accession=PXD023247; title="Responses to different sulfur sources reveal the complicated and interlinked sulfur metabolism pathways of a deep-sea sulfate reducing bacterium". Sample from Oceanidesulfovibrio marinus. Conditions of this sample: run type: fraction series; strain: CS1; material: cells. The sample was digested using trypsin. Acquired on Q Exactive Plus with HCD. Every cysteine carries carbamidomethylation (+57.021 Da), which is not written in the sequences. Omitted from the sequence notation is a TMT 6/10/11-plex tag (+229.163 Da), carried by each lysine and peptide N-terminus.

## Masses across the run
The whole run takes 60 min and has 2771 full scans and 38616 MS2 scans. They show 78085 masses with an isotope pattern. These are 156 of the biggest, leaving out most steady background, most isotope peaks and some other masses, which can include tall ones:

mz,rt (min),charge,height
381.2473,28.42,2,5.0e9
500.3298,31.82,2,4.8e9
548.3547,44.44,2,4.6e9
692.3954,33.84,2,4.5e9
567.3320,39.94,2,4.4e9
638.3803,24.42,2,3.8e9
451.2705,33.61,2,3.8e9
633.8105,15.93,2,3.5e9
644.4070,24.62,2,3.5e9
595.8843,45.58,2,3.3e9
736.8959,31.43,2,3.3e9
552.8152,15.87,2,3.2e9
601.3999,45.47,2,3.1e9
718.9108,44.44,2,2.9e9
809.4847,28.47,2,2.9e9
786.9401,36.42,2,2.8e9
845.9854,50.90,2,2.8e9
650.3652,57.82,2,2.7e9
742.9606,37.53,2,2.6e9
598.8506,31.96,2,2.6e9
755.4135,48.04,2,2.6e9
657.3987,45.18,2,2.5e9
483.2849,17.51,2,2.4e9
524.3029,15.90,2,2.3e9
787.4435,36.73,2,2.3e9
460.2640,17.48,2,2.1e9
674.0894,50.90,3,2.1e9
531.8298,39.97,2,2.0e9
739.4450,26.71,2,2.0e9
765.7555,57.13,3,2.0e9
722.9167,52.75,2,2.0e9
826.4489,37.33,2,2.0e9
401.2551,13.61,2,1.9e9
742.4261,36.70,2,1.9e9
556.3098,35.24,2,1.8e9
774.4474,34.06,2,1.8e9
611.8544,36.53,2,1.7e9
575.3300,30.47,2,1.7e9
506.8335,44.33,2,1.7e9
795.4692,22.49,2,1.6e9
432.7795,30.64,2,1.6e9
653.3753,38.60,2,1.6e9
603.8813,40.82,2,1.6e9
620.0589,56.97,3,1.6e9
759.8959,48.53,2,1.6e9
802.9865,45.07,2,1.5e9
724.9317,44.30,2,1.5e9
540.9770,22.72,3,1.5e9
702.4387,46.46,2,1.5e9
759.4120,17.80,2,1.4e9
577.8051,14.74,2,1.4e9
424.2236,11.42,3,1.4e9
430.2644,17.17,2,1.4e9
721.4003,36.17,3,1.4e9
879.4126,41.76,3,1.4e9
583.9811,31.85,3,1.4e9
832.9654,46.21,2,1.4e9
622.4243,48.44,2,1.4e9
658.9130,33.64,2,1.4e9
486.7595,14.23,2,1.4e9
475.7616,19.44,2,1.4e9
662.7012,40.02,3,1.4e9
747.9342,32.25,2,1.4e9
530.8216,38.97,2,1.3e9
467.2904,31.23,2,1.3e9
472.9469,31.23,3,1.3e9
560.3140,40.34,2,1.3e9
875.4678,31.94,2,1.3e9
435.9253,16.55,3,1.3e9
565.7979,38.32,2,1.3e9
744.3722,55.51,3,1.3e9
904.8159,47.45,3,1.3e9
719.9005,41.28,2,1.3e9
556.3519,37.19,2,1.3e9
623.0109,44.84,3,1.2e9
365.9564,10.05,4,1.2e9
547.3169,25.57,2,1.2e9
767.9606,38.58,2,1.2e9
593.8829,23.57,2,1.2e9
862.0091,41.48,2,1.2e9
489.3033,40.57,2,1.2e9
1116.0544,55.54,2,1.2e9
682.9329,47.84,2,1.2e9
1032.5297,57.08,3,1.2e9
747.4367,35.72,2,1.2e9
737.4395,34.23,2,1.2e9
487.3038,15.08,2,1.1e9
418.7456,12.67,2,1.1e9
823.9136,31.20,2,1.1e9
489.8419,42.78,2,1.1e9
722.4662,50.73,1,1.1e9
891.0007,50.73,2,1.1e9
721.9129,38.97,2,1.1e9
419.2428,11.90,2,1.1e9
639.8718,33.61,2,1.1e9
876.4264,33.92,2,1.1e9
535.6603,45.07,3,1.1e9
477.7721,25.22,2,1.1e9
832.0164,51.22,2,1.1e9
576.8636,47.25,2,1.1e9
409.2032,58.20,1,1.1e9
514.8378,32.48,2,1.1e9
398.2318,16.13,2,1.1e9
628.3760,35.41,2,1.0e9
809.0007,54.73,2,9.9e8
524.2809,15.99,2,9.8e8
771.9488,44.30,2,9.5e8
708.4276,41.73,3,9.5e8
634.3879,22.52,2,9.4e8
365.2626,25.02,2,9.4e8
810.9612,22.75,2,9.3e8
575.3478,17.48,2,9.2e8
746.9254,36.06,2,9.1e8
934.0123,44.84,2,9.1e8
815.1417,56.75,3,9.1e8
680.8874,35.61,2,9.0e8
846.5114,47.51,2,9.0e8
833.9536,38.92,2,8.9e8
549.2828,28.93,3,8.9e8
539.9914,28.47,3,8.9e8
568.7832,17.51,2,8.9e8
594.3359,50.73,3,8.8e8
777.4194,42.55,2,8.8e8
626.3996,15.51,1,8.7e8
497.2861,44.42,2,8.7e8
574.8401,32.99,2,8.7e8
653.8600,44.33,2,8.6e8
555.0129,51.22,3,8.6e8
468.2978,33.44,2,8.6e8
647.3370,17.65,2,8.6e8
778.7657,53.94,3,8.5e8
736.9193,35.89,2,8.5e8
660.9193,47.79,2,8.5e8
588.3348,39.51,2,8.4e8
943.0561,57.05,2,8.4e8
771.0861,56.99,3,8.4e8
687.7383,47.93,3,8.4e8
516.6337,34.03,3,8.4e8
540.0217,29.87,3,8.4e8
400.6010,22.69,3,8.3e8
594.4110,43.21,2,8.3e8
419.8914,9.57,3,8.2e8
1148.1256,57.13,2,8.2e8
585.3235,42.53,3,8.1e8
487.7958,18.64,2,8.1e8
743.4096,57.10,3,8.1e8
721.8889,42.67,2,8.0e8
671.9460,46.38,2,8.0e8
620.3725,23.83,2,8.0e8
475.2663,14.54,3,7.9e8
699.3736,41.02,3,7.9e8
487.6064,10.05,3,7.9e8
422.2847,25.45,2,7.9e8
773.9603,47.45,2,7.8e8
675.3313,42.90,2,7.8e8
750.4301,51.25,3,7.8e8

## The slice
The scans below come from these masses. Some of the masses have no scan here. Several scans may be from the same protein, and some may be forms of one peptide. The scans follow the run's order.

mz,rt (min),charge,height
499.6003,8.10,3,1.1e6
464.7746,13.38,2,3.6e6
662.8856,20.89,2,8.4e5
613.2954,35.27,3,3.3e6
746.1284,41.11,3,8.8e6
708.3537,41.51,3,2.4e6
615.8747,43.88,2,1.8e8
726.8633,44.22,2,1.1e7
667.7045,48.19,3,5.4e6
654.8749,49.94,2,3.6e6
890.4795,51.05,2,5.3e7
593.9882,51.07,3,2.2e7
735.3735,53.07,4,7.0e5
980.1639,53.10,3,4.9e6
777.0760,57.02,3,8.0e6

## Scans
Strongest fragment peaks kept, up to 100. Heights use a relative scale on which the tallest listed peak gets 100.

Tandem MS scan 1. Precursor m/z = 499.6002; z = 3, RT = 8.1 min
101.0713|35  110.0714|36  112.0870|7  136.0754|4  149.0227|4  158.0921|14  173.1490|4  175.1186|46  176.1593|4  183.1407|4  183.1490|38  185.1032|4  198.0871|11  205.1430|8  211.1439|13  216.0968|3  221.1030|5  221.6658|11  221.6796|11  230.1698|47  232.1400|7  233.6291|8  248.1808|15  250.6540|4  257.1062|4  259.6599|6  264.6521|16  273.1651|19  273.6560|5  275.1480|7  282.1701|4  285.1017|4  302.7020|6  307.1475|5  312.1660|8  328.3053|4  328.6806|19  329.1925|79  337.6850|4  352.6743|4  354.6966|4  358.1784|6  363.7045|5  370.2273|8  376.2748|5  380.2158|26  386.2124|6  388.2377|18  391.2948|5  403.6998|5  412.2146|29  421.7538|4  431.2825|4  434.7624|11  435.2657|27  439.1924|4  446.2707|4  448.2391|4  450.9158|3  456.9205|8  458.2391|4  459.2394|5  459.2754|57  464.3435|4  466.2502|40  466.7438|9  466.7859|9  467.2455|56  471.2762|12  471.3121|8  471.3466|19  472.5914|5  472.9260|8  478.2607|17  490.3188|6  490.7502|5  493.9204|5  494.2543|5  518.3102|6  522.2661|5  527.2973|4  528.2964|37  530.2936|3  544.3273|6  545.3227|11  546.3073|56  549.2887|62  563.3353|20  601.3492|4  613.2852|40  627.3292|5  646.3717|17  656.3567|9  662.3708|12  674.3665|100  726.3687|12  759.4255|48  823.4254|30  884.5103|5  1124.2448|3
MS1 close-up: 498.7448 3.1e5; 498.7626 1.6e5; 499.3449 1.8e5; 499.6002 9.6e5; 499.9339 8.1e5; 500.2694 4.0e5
Interpretation: GTASQPIM[+15.9949]HPGR
Confidence: 99%
From: histidine kinase (E8L03_15825, A0ABX6NI29)
Peak annotations: 101.0713 [imm. Q]; 110.0714 [imm. H]; 112.0870 [imm. R-17]; 158.0921 [y1-17]; 175.1186 [y1]; 183.1490 [internal-PI-28]; 198.0871 [internal-SQ-18]; 211.1439 [internal-PI]; 216.0968 [internal-SQ]; 230.1698 [tag ion]; 232.1400 [y2]; 233.6291 [y4^2]; 257.1062 [internal-M[+15.9949]H-28]; 275.1480 [y5-64^2]; 285.1017 [internal-M[+15.9949]H]; 307.1475 [y5^2]; 312.1660 [y3-17]; 329.1925 [y3]; 358.1784 [internal-PIM[+15.9949]]; 370.2273 [b2-18]; 380.2158 [y7-64^2]; 388.2377 [b2]; 403.6998 [y7-17^2]; 412.2146 [y7^2]; 431.2825 [a3]; 448.2391 [y4-18]; 459.2754 [b3]; 466.2502 [y4]; 493.9204 [p-17^3]; 494.2543 [p-17^3 isotope]; 518.3102 [a4]; 528.2964 [b4-18]; 546.3073 [b4]; 549.2887 [y5-64]; 613.2852 [y5]; 646.3717 [a5]; 656.3567 [b5-18]; 662.3708 [y6-64]; 674.3665 [b5]; 726.3687 [y6]; 759.4255 [y7-64]; 823.4254 [y7]; 884.5103 [b7]

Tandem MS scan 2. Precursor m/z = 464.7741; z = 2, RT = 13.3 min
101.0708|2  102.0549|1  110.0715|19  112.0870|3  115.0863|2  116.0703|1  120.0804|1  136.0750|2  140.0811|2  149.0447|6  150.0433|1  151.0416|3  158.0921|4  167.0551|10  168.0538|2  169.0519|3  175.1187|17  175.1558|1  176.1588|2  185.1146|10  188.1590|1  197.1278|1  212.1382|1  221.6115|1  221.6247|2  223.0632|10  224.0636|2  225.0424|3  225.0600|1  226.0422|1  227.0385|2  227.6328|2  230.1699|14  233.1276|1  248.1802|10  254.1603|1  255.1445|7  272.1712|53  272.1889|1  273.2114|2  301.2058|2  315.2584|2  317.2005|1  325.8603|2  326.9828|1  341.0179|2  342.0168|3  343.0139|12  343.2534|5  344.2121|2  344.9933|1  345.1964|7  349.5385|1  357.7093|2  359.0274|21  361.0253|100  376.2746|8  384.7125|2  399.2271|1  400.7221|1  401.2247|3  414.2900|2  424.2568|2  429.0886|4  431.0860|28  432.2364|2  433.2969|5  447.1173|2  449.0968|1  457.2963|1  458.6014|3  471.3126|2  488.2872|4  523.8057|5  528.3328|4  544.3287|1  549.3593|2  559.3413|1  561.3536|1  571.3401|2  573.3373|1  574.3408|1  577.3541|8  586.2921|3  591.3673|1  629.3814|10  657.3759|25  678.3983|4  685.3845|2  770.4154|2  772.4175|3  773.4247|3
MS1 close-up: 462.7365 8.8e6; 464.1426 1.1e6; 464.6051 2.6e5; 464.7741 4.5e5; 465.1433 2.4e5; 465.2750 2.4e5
Interpretation: LAGGEPR
Confidence: 99%
From: Aminotransferase (E8L03_06035, A0ABX6NFI9)
Peak annotations: 102.0549 [imm. E]; 112.0870 [imm. R-17]; 158.0921 [y1-17]; 175.1187 [y1]; 230.1699 [tag ion]; 254.1603 [y2-18]; 255.1445 [y2-17]; 272.1712 [y2]; 315.2584 [a1]; 343.2534 [b1]; 414.2900 [b2]; 471.3126 [b3]; 528.3328 [b4]; 586.2921 [y6]; 629.3814 [a5]; 657.3759 [b5]

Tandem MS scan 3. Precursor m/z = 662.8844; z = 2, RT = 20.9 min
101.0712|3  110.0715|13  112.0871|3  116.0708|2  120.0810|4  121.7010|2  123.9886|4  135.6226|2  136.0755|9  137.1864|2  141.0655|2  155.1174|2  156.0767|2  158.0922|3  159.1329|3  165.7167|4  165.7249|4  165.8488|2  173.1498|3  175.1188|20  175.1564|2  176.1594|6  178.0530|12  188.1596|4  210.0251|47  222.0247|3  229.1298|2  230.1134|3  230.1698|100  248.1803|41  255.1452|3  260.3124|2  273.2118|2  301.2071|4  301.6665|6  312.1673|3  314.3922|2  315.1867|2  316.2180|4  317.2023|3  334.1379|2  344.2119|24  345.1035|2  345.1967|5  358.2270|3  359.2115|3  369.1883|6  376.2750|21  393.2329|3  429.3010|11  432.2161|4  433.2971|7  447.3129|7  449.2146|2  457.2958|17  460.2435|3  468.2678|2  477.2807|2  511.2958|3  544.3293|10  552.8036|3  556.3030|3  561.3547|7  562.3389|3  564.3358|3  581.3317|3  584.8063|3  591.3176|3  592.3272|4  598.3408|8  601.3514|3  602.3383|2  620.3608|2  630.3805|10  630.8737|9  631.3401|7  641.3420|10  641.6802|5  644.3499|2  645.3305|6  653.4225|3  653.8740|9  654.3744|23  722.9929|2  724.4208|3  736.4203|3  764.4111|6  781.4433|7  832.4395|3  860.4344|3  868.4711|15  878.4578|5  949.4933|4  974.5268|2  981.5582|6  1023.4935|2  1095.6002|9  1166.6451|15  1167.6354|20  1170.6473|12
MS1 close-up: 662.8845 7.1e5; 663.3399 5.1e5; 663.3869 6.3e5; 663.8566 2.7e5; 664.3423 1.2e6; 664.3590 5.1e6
Interpretation: NISGYNAK
Confidence: 99%
From: DNA translocase FtsK (E8L03_03770, A0ABX6NES4)
Peak annotations: 136.0755 [imm. Y]; 230.1698 [tag ion]; 316.2180 [a1]; 344.2119 [b1]; 376.2750 [y1]; 429.3010 [a2]; 447.3129 [y2]; 457.2958 [b2]; 544.3293 [b3]; 561.3547 [y3]; 601.3514 [b4]; 653.8740 [p-18^2]; 654.3744 [p-17^2]; 724.4208 [y4]; 736.4203 [a5]; 764.4111 [b5]; 781.4433 [y5]; 868.4711 [y6]; 878.4578 [b6]; 949.4933 [b7]; 981.5582 [y7]

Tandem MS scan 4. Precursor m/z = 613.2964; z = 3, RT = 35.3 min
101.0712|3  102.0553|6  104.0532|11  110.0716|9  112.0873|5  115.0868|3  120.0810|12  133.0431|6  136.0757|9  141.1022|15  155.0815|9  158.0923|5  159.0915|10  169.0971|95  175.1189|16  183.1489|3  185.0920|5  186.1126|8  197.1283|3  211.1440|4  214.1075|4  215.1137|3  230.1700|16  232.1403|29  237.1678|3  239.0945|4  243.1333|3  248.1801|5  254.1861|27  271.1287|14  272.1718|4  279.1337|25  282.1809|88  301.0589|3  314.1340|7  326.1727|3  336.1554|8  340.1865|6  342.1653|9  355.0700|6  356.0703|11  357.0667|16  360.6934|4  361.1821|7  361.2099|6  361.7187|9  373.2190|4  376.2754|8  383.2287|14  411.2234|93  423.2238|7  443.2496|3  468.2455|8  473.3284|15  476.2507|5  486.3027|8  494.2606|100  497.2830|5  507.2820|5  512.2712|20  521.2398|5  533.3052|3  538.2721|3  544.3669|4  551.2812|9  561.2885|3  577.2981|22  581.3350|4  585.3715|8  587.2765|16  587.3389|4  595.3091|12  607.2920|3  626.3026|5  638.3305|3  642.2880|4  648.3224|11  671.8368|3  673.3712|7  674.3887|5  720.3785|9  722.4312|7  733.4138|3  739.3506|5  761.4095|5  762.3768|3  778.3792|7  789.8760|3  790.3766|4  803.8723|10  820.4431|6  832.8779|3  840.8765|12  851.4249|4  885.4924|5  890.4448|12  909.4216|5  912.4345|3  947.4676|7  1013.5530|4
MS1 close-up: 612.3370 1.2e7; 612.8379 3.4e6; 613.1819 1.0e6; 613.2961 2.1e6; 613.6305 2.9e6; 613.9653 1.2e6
Interpretation: MCLSGMWRPEEGR
Confidence: 90%
From: histidine kinase (E8L03_15825, A0ABX6NI29)
Peak annotations: 102.0553 [imm. E]; 104.0532 [imm. M]; 112.0873 [imm. R-17]; 133.0431 [imm. C(cam)]; 158.0923 [y1-17]; 159.0915 [imm. W]; 175.1189 [y1]; 215.1137 [y2-17]; 230.1700 [tag ion]; 232.1403 [y2]; 361.1821 [y3]; 361.2099 [b1]; 521.2398 [b2]; 587.2765 [y5]; 607.2920 [p-18^3]; 626.3026 [b8^2]; 739.3506 [b10^2]; 778.3792 [b5]; 803.8723 [b11^2]; 909.4216 [b6]; 912.4345 [y7-17]

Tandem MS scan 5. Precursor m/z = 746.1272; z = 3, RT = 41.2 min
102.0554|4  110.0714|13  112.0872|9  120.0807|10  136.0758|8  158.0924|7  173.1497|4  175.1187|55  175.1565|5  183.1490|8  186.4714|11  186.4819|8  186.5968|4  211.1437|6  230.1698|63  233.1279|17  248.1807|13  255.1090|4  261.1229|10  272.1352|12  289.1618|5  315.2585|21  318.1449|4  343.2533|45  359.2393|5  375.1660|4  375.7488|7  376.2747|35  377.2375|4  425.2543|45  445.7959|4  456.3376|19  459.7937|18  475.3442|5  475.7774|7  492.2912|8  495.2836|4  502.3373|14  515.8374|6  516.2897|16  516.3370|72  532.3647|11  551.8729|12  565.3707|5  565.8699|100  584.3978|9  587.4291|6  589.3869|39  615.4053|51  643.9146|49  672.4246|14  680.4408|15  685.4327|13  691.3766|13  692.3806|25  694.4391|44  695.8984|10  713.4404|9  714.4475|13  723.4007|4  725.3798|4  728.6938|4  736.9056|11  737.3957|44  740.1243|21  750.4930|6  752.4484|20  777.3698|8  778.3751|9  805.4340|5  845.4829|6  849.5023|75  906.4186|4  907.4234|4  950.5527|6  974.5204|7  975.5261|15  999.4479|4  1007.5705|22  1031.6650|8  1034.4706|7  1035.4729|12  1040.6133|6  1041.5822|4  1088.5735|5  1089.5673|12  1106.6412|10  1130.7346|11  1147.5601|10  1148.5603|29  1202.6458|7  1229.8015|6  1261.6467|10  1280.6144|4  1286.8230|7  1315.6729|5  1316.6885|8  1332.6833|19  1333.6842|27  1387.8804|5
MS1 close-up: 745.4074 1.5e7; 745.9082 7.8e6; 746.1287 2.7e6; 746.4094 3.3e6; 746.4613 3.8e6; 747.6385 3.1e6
Interpretation: KYPALVVGTPYGGVK
Confidence: 99%
From: Alpha/beta hydrolase (DQK91_20370, A0A6P1ZCA5)
Peak annotations: 136.0758 [imm. Y]; 230.1698 [tag ion]; 233.1279 [internal-YP-28]; 261.1229 [internal-YP]; 318.1449 [internal-PYG]; 375.1660 [internal-PYGG]; 375.7488 [b2^2]; 376.2747 [y1]; 425.2543 [y6^2]; 459.7937 [b4^2]; 475.3442 [y2]; 475.7774 [y7^2]; 495.2836 [y8-18^2]; 516.3370 [b5^2]; 532.3647 [y3]; 565.8699 [b6^2]; 587.4291 [b1]; 589.3869 [y4]; 615.4053 [b7^2]; 643.9146 [b8^2]; 685.4327 [b9-18^2]; 694.4391 [b9^2]; 740.1243 [p-18^3]; 750.4930 [b2]; 752.4484 [y5]; 849.5023 [y6]; 950.5527 [y7]; 1007.5705 [y8]; 1031.6650 [b5]; 1106.6412 [y9]; 1130.7346 [b6]; 1229.8015 [b7]; 1286.8230 [b8]; 1387.8804 [b9]

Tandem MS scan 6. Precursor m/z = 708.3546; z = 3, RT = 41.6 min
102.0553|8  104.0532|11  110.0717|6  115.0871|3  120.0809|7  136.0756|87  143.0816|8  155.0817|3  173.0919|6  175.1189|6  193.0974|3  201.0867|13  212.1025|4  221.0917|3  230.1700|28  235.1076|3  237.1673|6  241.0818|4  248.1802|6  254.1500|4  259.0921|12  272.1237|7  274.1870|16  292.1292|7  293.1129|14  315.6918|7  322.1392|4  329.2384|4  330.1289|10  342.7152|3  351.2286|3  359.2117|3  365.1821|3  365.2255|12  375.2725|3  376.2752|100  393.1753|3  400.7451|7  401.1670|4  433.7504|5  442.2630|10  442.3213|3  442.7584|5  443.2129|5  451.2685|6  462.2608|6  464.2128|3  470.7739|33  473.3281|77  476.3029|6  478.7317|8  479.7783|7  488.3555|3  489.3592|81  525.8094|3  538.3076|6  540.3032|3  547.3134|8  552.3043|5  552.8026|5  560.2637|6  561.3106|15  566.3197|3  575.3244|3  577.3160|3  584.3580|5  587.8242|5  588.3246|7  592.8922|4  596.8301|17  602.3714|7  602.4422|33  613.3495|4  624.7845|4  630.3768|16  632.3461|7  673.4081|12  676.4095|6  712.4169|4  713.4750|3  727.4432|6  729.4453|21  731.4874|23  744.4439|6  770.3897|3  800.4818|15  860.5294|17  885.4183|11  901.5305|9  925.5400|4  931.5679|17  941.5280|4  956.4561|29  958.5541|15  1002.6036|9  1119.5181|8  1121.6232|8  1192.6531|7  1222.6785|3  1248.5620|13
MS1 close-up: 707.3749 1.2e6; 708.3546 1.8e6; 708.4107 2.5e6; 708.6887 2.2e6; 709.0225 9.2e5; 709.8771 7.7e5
Interpretation: YFTEDAYEMAAEPK
Confidence: 99%
From: Alpha/beta hydrolase (DQK91_20370, A0A6P1ZCA5)
Peak annotations: 102.0553 [imm. E]; 104.0532 [imm. M]; 120.0809 [imm. F]; 136.0756 [imm. Y]; 230.1700 [tag ion]; 237.1673 [y2^2]; 272.1237 [internal-AAE]; 376.2752 [y1]; 473.3281 [y2]; 540.3032 [b2]; 584.3580 [y3-18]; 602.3714 [y3]; 613.3495 [a3]; 673.4081 [y4]; 744.4439 [y5]; 770.3897 [b4]; 885.4183 [b5]; 956.4561 [b6]; 1119.5181 [b7]; 1248.5620 [b8]

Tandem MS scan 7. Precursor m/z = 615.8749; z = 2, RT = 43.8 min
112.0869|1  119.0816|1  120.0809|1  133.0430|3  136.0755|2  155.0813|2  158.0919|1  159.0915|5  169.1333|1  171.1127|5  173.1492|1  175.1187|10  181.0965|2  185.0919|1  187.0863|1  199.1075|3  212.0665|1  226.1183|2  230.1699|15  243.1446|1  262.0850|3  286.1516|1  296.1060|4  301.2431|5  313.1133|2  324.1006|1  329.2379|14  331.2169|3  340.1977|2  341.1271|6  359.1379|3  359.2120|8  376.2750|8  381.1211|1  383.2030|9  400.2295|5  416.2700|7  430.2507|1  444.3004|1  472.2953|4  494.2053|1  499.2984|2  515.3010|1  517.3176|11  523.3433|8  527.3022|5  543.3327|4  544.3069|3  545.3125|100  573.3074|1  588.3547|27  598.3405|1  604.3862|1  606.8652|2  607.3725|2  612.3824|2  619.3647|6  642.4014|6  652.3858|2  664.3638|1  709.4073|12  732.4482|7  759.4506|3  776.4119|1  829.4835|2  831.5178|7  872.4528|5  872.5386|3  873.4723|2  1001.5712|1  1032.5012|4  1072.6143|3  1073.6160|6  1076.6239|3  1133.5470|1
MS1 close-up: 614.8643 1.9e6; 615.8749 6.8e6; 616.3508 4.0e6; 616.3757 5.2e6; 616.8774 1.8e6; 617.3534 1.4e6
Interpretation: ELFIVPGAR
Confidence: 99%
From: Alpha/beta hydrolase (DQK91_20370, A0A6P1ZCA5)
Peak annotations: 112.0869 [imm. R-17]; 120.0809 [imm. F]; 158.0919 [y1-17]; 175.1187 [y1]; 230.1699 [tag ion]; 286.1516 [y3-17]; 331.2169 [a1]; 359.2120 [b1]; 383.2030 [y4-17]; 400.2295 [y4]; 444.3004 [a2]; 472.2953 [b2]; 499.2984 [y5]; 606.8652 [p-18^2]; 607.3725 [p-18^2 isotope]; 612.3824 [y6]; 619.3647 [b3]; 732.4482 [b4]; 759.4506 [y7]; 831.5178 [b5]; 872.5386 [y8]

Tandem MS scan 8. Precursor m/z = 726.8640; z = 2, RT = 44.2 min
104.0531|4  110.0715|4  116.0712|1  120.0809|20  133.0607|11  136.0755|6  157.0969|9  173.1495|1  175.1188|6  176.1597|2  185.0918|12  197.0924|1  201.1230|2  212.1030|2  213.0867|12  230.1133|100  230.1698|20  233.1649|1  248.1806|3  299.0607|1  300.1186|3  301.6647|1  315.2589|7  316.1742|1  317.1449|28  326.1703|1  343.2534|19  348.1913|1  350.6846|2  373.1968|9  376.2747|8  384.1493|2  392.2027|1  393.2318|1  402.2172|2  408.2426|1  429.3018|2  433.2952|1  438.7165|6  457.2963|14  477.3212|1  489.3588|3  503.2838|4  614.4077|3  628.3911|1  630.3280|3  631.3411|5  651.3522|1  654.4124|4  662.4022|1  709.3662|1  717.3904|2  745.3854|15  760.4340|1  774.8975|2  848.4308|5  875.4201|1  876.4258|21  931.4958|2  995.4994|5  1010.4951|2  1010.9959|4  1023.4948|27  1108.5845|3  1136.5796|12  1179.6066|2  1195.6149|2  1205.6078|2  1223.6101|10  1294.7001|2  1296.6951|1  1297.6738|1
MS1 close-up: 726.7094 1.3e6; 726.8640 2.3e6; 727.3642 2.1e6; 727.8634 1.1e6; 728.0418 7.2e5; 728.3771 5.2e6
Interpretation: LCQNMFISPN
Confidence: 99%
From: Aminotransferase (E8L03_06035, A0ABX6NFI9)
Peak annotations: 104.0531 [imm. M]; 120.0809 [imm. F]; 133.0607 [y1]; 157.0969 [internal-SP-28]; 185.0918 [internal-SP]; 201.1230 [internal-IS]; 212.1030 [y2-18]; 213.0867 [y2-17]; 230.1133 [y2]; 230.1698 [tag ion]; 300.1186 [y3-17]; 315.2589 [a1]; 317.1449 [y3]; 343.2534 [b1]; 348.1913 [internal-FIS]; 392.2027 [internal-MFI]; 503.2838 [b2]; 631.3411 [b3]; 717.3904 [a4]; 745.3854 [b4]; 848.4308 [a5]; 876.4258 [b5]; 995.4994 [a6]; 1023.4948 [b6]; 1108.5845 [a7]; 1136.5796 [b7]; 1195.6149 [a8]; 1205.6078 [b8-18]; 1223.6101 [b8]

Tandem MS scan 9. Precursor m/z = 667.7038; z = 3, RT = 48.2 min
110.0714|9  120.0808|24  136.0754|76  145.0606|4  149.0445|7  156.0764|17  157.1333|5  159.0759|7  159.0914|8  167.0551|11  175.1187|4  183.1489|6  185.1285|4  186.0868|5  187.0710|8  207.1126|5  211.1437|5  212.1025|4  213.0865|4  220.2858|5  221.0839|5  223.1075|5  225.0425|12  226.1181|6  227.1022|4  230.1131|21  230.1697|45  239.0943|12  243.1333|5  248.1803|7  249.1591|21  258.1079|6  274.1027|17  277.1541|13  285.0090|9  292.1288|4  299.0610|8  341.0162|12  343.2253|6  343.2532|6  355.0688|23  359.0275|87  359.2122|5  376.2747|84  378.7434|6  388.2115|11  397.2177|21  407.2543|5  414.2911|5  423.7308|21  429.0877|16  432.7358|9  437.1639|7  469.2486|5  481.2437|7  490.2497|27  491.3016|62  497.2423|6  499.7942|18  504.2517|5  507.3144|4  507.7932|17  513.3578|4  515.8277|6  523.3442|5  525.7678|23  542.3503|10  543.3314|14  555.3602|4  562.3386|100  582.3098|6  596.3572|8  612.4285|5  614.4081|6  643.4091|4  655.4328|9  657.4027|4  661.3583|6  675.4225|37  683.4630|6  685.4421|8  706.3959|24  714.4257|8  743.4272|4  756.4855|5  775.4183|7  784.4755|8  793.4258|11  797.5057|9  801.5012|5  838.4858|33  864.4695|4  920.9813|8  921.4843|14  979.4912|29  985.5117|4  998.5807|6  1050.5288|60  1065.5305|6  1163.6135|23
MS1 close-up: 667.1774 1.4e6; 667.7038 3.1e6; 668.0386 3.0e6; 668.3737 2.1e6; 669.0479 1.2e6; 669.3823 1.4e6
Interpretation: LAEYSADAIYLADK
Confidence: 99%
From: histidine kinase (E8L03_15825, A0ABX6NI29)
Peak annotations: 136.0754 [imm. Y]; 157.1333 [internal-AI-28]; 159.0759 [internal-SA]; 185.1285 [internal-AI]; 187.0710 [internal-AD]; 230.1697 [tag ion]; 249.1591 [internal-IY-28]; 258.1079 [internal-ADA]; 274.1027 [internal-SAD]; 277.1541 [internal-IY]; 343.2532 [b1]; 376.2747 [y1]; 414.2911 [b2]; 437.1639 [internal-YSAD]; 491.3016 [y2]; 543.3314 [b3]; 562.3386 [y3]; 675.4225 [y4]; 706.3959 [b4]; 775.4183 [b5-18]; 793.4258 [b5]; 838.4858 [y5]; 864.4695 [b6]; 979.4912 [b7]; 1050.5288 [b8]; 1163.6135 [b9]

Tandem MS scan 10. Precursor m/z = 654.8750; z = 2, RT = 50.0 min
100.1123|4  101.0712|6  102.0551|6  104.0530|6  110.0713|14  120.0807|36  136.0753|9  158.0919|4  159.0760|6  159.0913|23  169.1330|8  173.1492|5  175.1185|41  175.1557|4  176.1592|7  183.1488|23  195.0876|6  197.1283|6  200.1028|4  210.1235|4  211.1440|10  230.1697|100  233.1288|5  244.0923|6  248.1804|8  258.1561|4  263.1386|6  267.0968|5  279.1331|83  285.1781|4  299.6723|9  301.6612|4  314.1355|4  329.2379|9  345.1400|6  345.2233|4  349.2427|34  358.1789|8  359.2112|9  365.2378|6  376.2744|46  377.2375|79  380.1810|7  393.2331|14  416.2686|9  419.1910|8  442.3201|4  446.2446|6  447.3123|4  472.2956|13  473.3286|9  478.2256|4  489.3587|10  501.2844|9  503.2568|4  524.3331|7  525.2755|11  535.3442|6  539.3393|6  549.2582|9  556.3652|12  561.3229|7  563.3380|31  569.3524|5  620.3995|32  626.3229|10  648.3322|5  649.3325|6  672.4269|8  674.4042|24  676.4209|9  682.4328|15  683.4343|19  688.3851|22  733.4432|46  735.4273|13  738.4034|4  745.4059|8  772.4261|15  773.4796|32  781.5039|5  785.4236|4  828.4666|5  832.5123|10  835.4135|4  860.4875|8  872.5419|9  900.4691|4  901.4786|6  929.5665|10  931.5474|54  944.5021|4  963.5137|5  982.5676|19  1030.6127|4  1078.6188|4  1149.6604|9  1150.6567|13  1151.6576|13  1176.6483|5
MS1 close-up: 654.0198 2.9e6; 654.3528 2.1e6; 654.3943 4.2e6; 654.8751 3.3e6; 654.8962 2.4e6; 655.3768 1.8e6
Interpretation: YPALVVGTPY
Confidence: 99%
From: Alpha/beta hydrolase (DQK91_20370, A0A6P1ZCA5)
Peak annotations: 136.0753 [imm. Y]; 230.1697 [tag ion]; 279.1331 [y2]; 365.2378 [a1]; 380.1810 [y3]; 393.2331 [b1]; 419.1910 [y4-18]; 561.3229 [b3]; 674.4042 [b4]; 773.4796 [b5]; 872.5419 [b6]; 929.5665 [b7]; 1030.6127 [b8]

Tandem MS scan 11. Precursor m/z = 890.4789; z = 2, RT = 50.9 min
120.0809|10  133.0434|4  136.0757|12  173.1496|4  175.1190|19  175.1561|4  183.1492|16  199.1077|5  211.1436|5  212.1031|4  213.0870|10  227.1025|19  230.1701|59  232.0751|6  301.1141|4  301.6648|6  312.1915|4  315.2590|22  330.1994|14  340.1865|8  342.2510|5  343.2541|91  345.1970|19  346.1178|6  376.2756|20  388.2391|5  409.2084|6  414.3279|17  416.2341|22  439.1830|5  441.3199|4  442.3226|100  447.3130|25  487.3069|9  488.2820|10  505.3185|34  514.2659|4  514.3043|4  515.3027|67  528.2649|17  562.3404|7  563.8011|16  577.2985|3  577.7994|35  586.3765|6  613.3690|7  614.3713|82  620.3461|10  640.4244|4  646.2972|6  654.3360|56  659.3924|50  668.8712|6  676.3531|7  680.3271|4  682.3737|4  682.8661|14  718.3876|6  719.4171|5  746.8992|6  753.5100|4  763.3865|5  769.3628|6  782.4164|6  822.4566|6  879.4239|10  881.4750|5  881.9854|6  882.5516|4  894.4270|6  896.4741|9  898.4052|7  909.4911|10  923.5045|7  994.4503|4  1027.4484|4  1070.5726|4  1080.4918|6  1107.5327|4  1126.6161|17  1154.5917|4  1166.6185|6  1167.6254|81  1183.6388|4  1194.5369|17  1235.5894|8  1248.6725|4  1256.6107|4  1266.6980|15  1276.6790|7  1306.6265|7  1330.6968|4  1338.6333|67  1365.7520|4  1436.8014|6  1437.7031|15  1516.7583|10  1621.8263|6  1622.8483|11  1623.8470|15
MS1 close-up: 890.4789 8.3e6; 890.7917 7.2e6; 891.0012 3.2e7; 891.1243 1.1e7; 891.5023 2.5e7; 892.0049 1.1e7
Interpretation: LVPTLEEDGFQFR
Confidence: 99%
From: Aminotransferase (E8L03_06035, A0ABX6NFI9)
Peak annotations: 120.0809 [imm. F]; 175.1190 [y1]; 230.1701 [tag ion]; 312.1915 [internal-PTL]; 315.2590 [a1]; 343.2541 [b1]; 414.3279 [a2]; 442.3226 [b2]; 640.4244 [b4]; 654.3360 [y5]; 753.5100 [b5]; 769.3628 [y6]; 881.4750 [p-18^2]; 882.5516 [b6]; 898.4052 [y7]; 1027.4484 [y8]; 1126.6161 [b8]; 1183.6388 [b9]; 1338.6333 [y11]; 1437.7031 [y12]
Likely also present: DAVVPFGFVDEK, 2+, precursor 891.00. Ions: 376.2756 [y1]; 416.2341 [b2]; 505.3185 [y2]; 515.3027 [b3]; 614.3713 [b4]; 620.3461 [y3]; 719.4171 [y4]; 923.5045 [y6]; 1070.5726 [y7]; 1167.6254 [y8]; 1266.6980 [y9]; 1276.6790 [b10]; 1436.8014 [y11]

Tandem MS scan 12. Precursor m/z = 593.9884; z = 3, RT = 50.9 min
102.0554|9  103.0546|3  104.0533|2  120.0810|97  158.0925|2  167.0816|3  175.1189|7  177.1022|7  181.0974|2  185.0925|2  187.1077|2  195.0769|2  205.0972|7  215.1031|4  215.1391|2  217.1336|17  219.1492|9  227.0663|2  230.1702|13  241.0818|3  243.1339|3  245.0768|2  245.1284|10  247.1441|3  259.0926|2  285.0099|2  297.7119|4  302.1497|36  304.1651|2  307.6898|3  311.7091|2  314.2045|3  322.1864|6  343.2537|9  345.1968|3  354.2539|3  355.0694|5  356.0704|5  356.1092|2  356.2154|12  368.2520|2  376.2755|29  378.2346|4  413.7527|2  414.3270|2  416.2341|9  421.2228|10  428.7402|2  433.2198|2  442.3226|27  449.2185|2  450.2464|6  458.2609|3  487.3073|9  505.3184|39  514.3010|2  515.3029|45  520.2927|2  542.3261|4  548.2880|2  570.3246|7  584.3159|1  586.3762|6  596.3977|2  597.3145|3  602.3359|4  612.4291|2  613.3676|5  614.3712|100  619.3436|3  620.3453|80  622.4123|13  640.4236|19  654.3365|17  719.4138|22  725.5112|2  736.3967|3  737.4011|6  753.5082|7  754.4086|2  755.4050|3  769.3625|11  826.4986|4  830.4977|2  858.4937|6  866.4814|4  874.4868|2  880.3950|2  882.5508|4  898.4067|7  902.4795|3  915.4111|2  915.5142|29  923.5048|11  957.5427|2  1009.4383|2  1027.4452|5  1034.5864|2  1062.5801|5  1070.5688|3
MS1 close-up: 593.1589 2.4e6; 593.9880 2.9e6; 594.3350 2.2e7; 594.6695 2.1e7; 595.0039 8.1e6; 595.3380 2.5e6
Same neutral mass as scan 11, at another charge and at about the same time. Recurring here: that scan's b4, b5, b6, y1, y5, y6, y7 and y8.
Interpretation: LVPTLEEDGFQFR
Confidence: 99%
From: Aminotransferase (E8L03_06035, A0ABX6NFI9)
Peak annotations: 102.0554 [imm. E]; 120.0810 [imm. F]; 158.0925 [y1-17]; 175.1189 [y1]; 230.1702 [tag ion]; 322.1864 [y2]; 343.2537 [b1]; 414.3270 [a2]; 433.2198 [y3-17]; 442.3226 [b2]; 450.2464 [y3]; 597.3145 [y4]; 612.4291 [a4]; 622.4123 [b4-18]; 640.4236 [b4]; 654.3365 [y5]; 725.5112 [a5]; 753.5082 [b5]; 769.3625 [y6]; 880.3950 [y7-18]; 882.5508 [b6]; 898.4067 [y7]; 1009.4383 [y8-18]; 1027.4452 [y8]
Likely also present: DAVVPFGFVDEK, 3+, precursor 594.34. Ions: 376.2755 [y1]; 416.2341 [b2]; 505.3184 [y2]; 515.3029 [b3]; 614.3712 [b4]; 620.3453 [y3]; 719.4138 [y4]; 858.4937 [b6]; 866.4814 [y5]; 915.5142 [b7]; 923.5048 [y6]; 1062.5801 [b8]; 1070.5688 [y7]

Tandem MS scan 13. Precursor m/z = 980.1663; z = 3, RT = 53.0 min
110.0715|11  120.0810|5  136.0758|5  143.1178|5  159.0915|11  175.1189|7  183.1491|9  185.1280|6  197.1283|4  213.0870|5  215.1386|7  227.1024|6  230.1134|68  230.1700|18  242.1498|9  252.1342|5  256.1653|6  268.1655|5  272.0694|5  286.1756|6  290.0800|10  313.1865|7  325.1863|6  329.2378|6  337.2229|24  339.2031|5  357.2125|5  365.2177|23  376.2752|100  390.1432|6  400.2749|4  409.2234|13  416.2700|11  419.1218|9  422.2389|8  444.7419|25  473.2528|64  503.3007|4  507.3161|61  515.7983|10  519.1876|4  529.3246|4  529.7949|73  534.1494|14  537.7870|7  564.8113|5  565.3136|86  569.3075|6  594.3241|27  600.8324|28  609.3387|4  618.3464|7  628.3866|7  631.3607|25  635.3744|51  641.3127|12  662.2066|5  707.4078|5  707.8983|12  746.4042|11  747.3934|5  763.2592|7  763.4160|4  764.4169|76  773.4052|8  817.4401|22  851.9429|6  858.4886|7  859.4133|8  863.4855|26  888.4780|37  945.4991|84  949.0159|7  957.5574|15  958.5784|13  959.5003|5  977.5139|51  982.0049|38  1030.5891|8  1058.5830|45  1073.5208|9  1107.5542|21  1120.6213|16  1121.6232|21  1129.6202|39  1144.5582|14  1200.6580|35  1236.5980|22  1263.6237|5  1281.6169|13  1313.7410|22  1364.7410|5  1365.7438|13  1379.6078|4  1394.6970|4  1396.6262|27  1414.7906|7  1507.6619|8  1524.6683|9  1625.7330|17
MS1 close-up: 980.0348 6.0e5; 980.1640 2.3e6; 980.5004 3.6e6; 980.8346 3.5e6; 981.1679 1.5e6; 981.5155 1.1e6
Interpretation: SVSQWAGIAALTQCEEDVEQMK
Confidence: 99%
From: Aminotransferase (E8L03_06035, A0ABX6NFI9)
Peak annotations: 159.0915 [imm. W]; 185.1280 [internal-IA]; 197.1283 [internal-LT-18]; 215.1386 [internal-LT]; 230.1134 [internal-TQ]; 230.1700 [tag ion]; 242.1498 [internal-AGI]; 256.1653 [internal-IAA]; 268.1655 [internal-ALT-18]; 272.0694 [internal-CE-18]; 286.1756 [internal-ALT]; 290.0800 [internal-CE]; 313.1865 [internal-AGIA]; 357.2125 [internal-AALT]; 376.2752 [y1]; 390.1432 [internal-TQC]; 416.2700 [b2]; 419.1218 [internal-CEE]; 503.3007 [b3]; 507.3161 [y2]; 519.1876 [internal-TQCE]; 534.1494 [internal-CEED]; 618.3464 [y3-17]; 631.3607 [b4]; 635.3744 [y3]; 746.4042 [y4-18]; 747.3934 [y4-17]; 764.4169 [y4]; 817.4401 [b5]; 863.4855 [y5]; 888.4780 [b6]; 945.4991 [b7]; 1030.5891 [a8]; 1058.5830 [b8]; 1107.5542 [y7]; 1129.6202 [b9]; 1200.6580 [b10]; 1236.5980 [y8]; 1313.7410 [b11]; 1379.6078 [y9-17]; 1396.6262 [y9]; 1414.7906 [b12]; 1507.6619 [y10-17]; 1625.7330 [y11]

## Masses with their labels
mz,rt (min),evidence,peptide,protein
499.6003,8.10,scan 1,GTASQPIM[+15.9949]HPGR,histidine kinase (A0ABX6NI29)
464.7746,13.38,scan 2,LAGGEPR,Aminotransferase (A0ABX6NFI9)
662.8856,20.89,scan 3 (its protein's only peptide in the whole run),NISGYNAK,DNA translocase FtsK (A0ABX6NES4) (rests on one peptide)
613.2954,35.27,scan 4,MCLSGMWRPEEGR,histidine kinase (A0ABX6NI29)
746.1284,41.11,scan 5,KYPALVVGTPYGGVK,Alpha/beta hydrolase (A0A6P1ZCA5)
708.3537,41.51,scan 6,YFTEDAYEMAAEPK,Alpha/beta hydrolase (A0A6P1ZCA5)
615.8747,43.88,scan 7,ELFIVPGAR,Alpha/beta hydrolase (A0A6P1ZCA5)
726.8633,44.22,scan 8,LCQNMFISPN,Aminotransferase (A0ABX6NFI9)
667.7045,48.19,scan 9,LAEYSADAIYLADK,histidine kinase (A0ABX6NI29)
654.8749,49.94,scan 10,YPALVVGTPY,Alpha/beta hydrolase (A0A6P1ZCA5)
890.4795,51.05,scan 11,LVPTLEEDGFQFR,Aminotransferase (A0ABX6NFI9)
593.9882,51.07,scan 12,LVPTLEEDGFQFR,Aminotransferase (A0ABX6NFI9)
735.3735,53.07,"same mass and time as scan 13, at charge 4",SVSQWAGIAALTQCEEDVEQMK,Aminotransferase (A0ABX6NFI9)
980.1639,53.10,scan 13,SVSQWAGIAALTQCEEDVEQMK,Aminotransferase (A0ABX6NFI9)
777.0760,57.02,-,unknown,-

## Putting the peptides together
- Scans 1, 4 and 9: 3 peptides of histidine kinase (E8L03_15825, A0ABX6NI29). These scans cover residues 209-222, 1058-1069 and 1186-1198 of its 1200 residues.
- Scans 2, 8, 11, 12 and 13: 4 peptides of Aminotransferase (E8L03_06035, A0ABX6NFI9). These scans cover residues 136-155 and 257-288 of its 386 residues.
- Scans 5, 6, 7 and 10: 4 peptides of Alpha/beta hydrolase (DQK91_20370, A0A6P1ZCA5). These scans cover residues 43-57 and 271-293 of its 318 residues.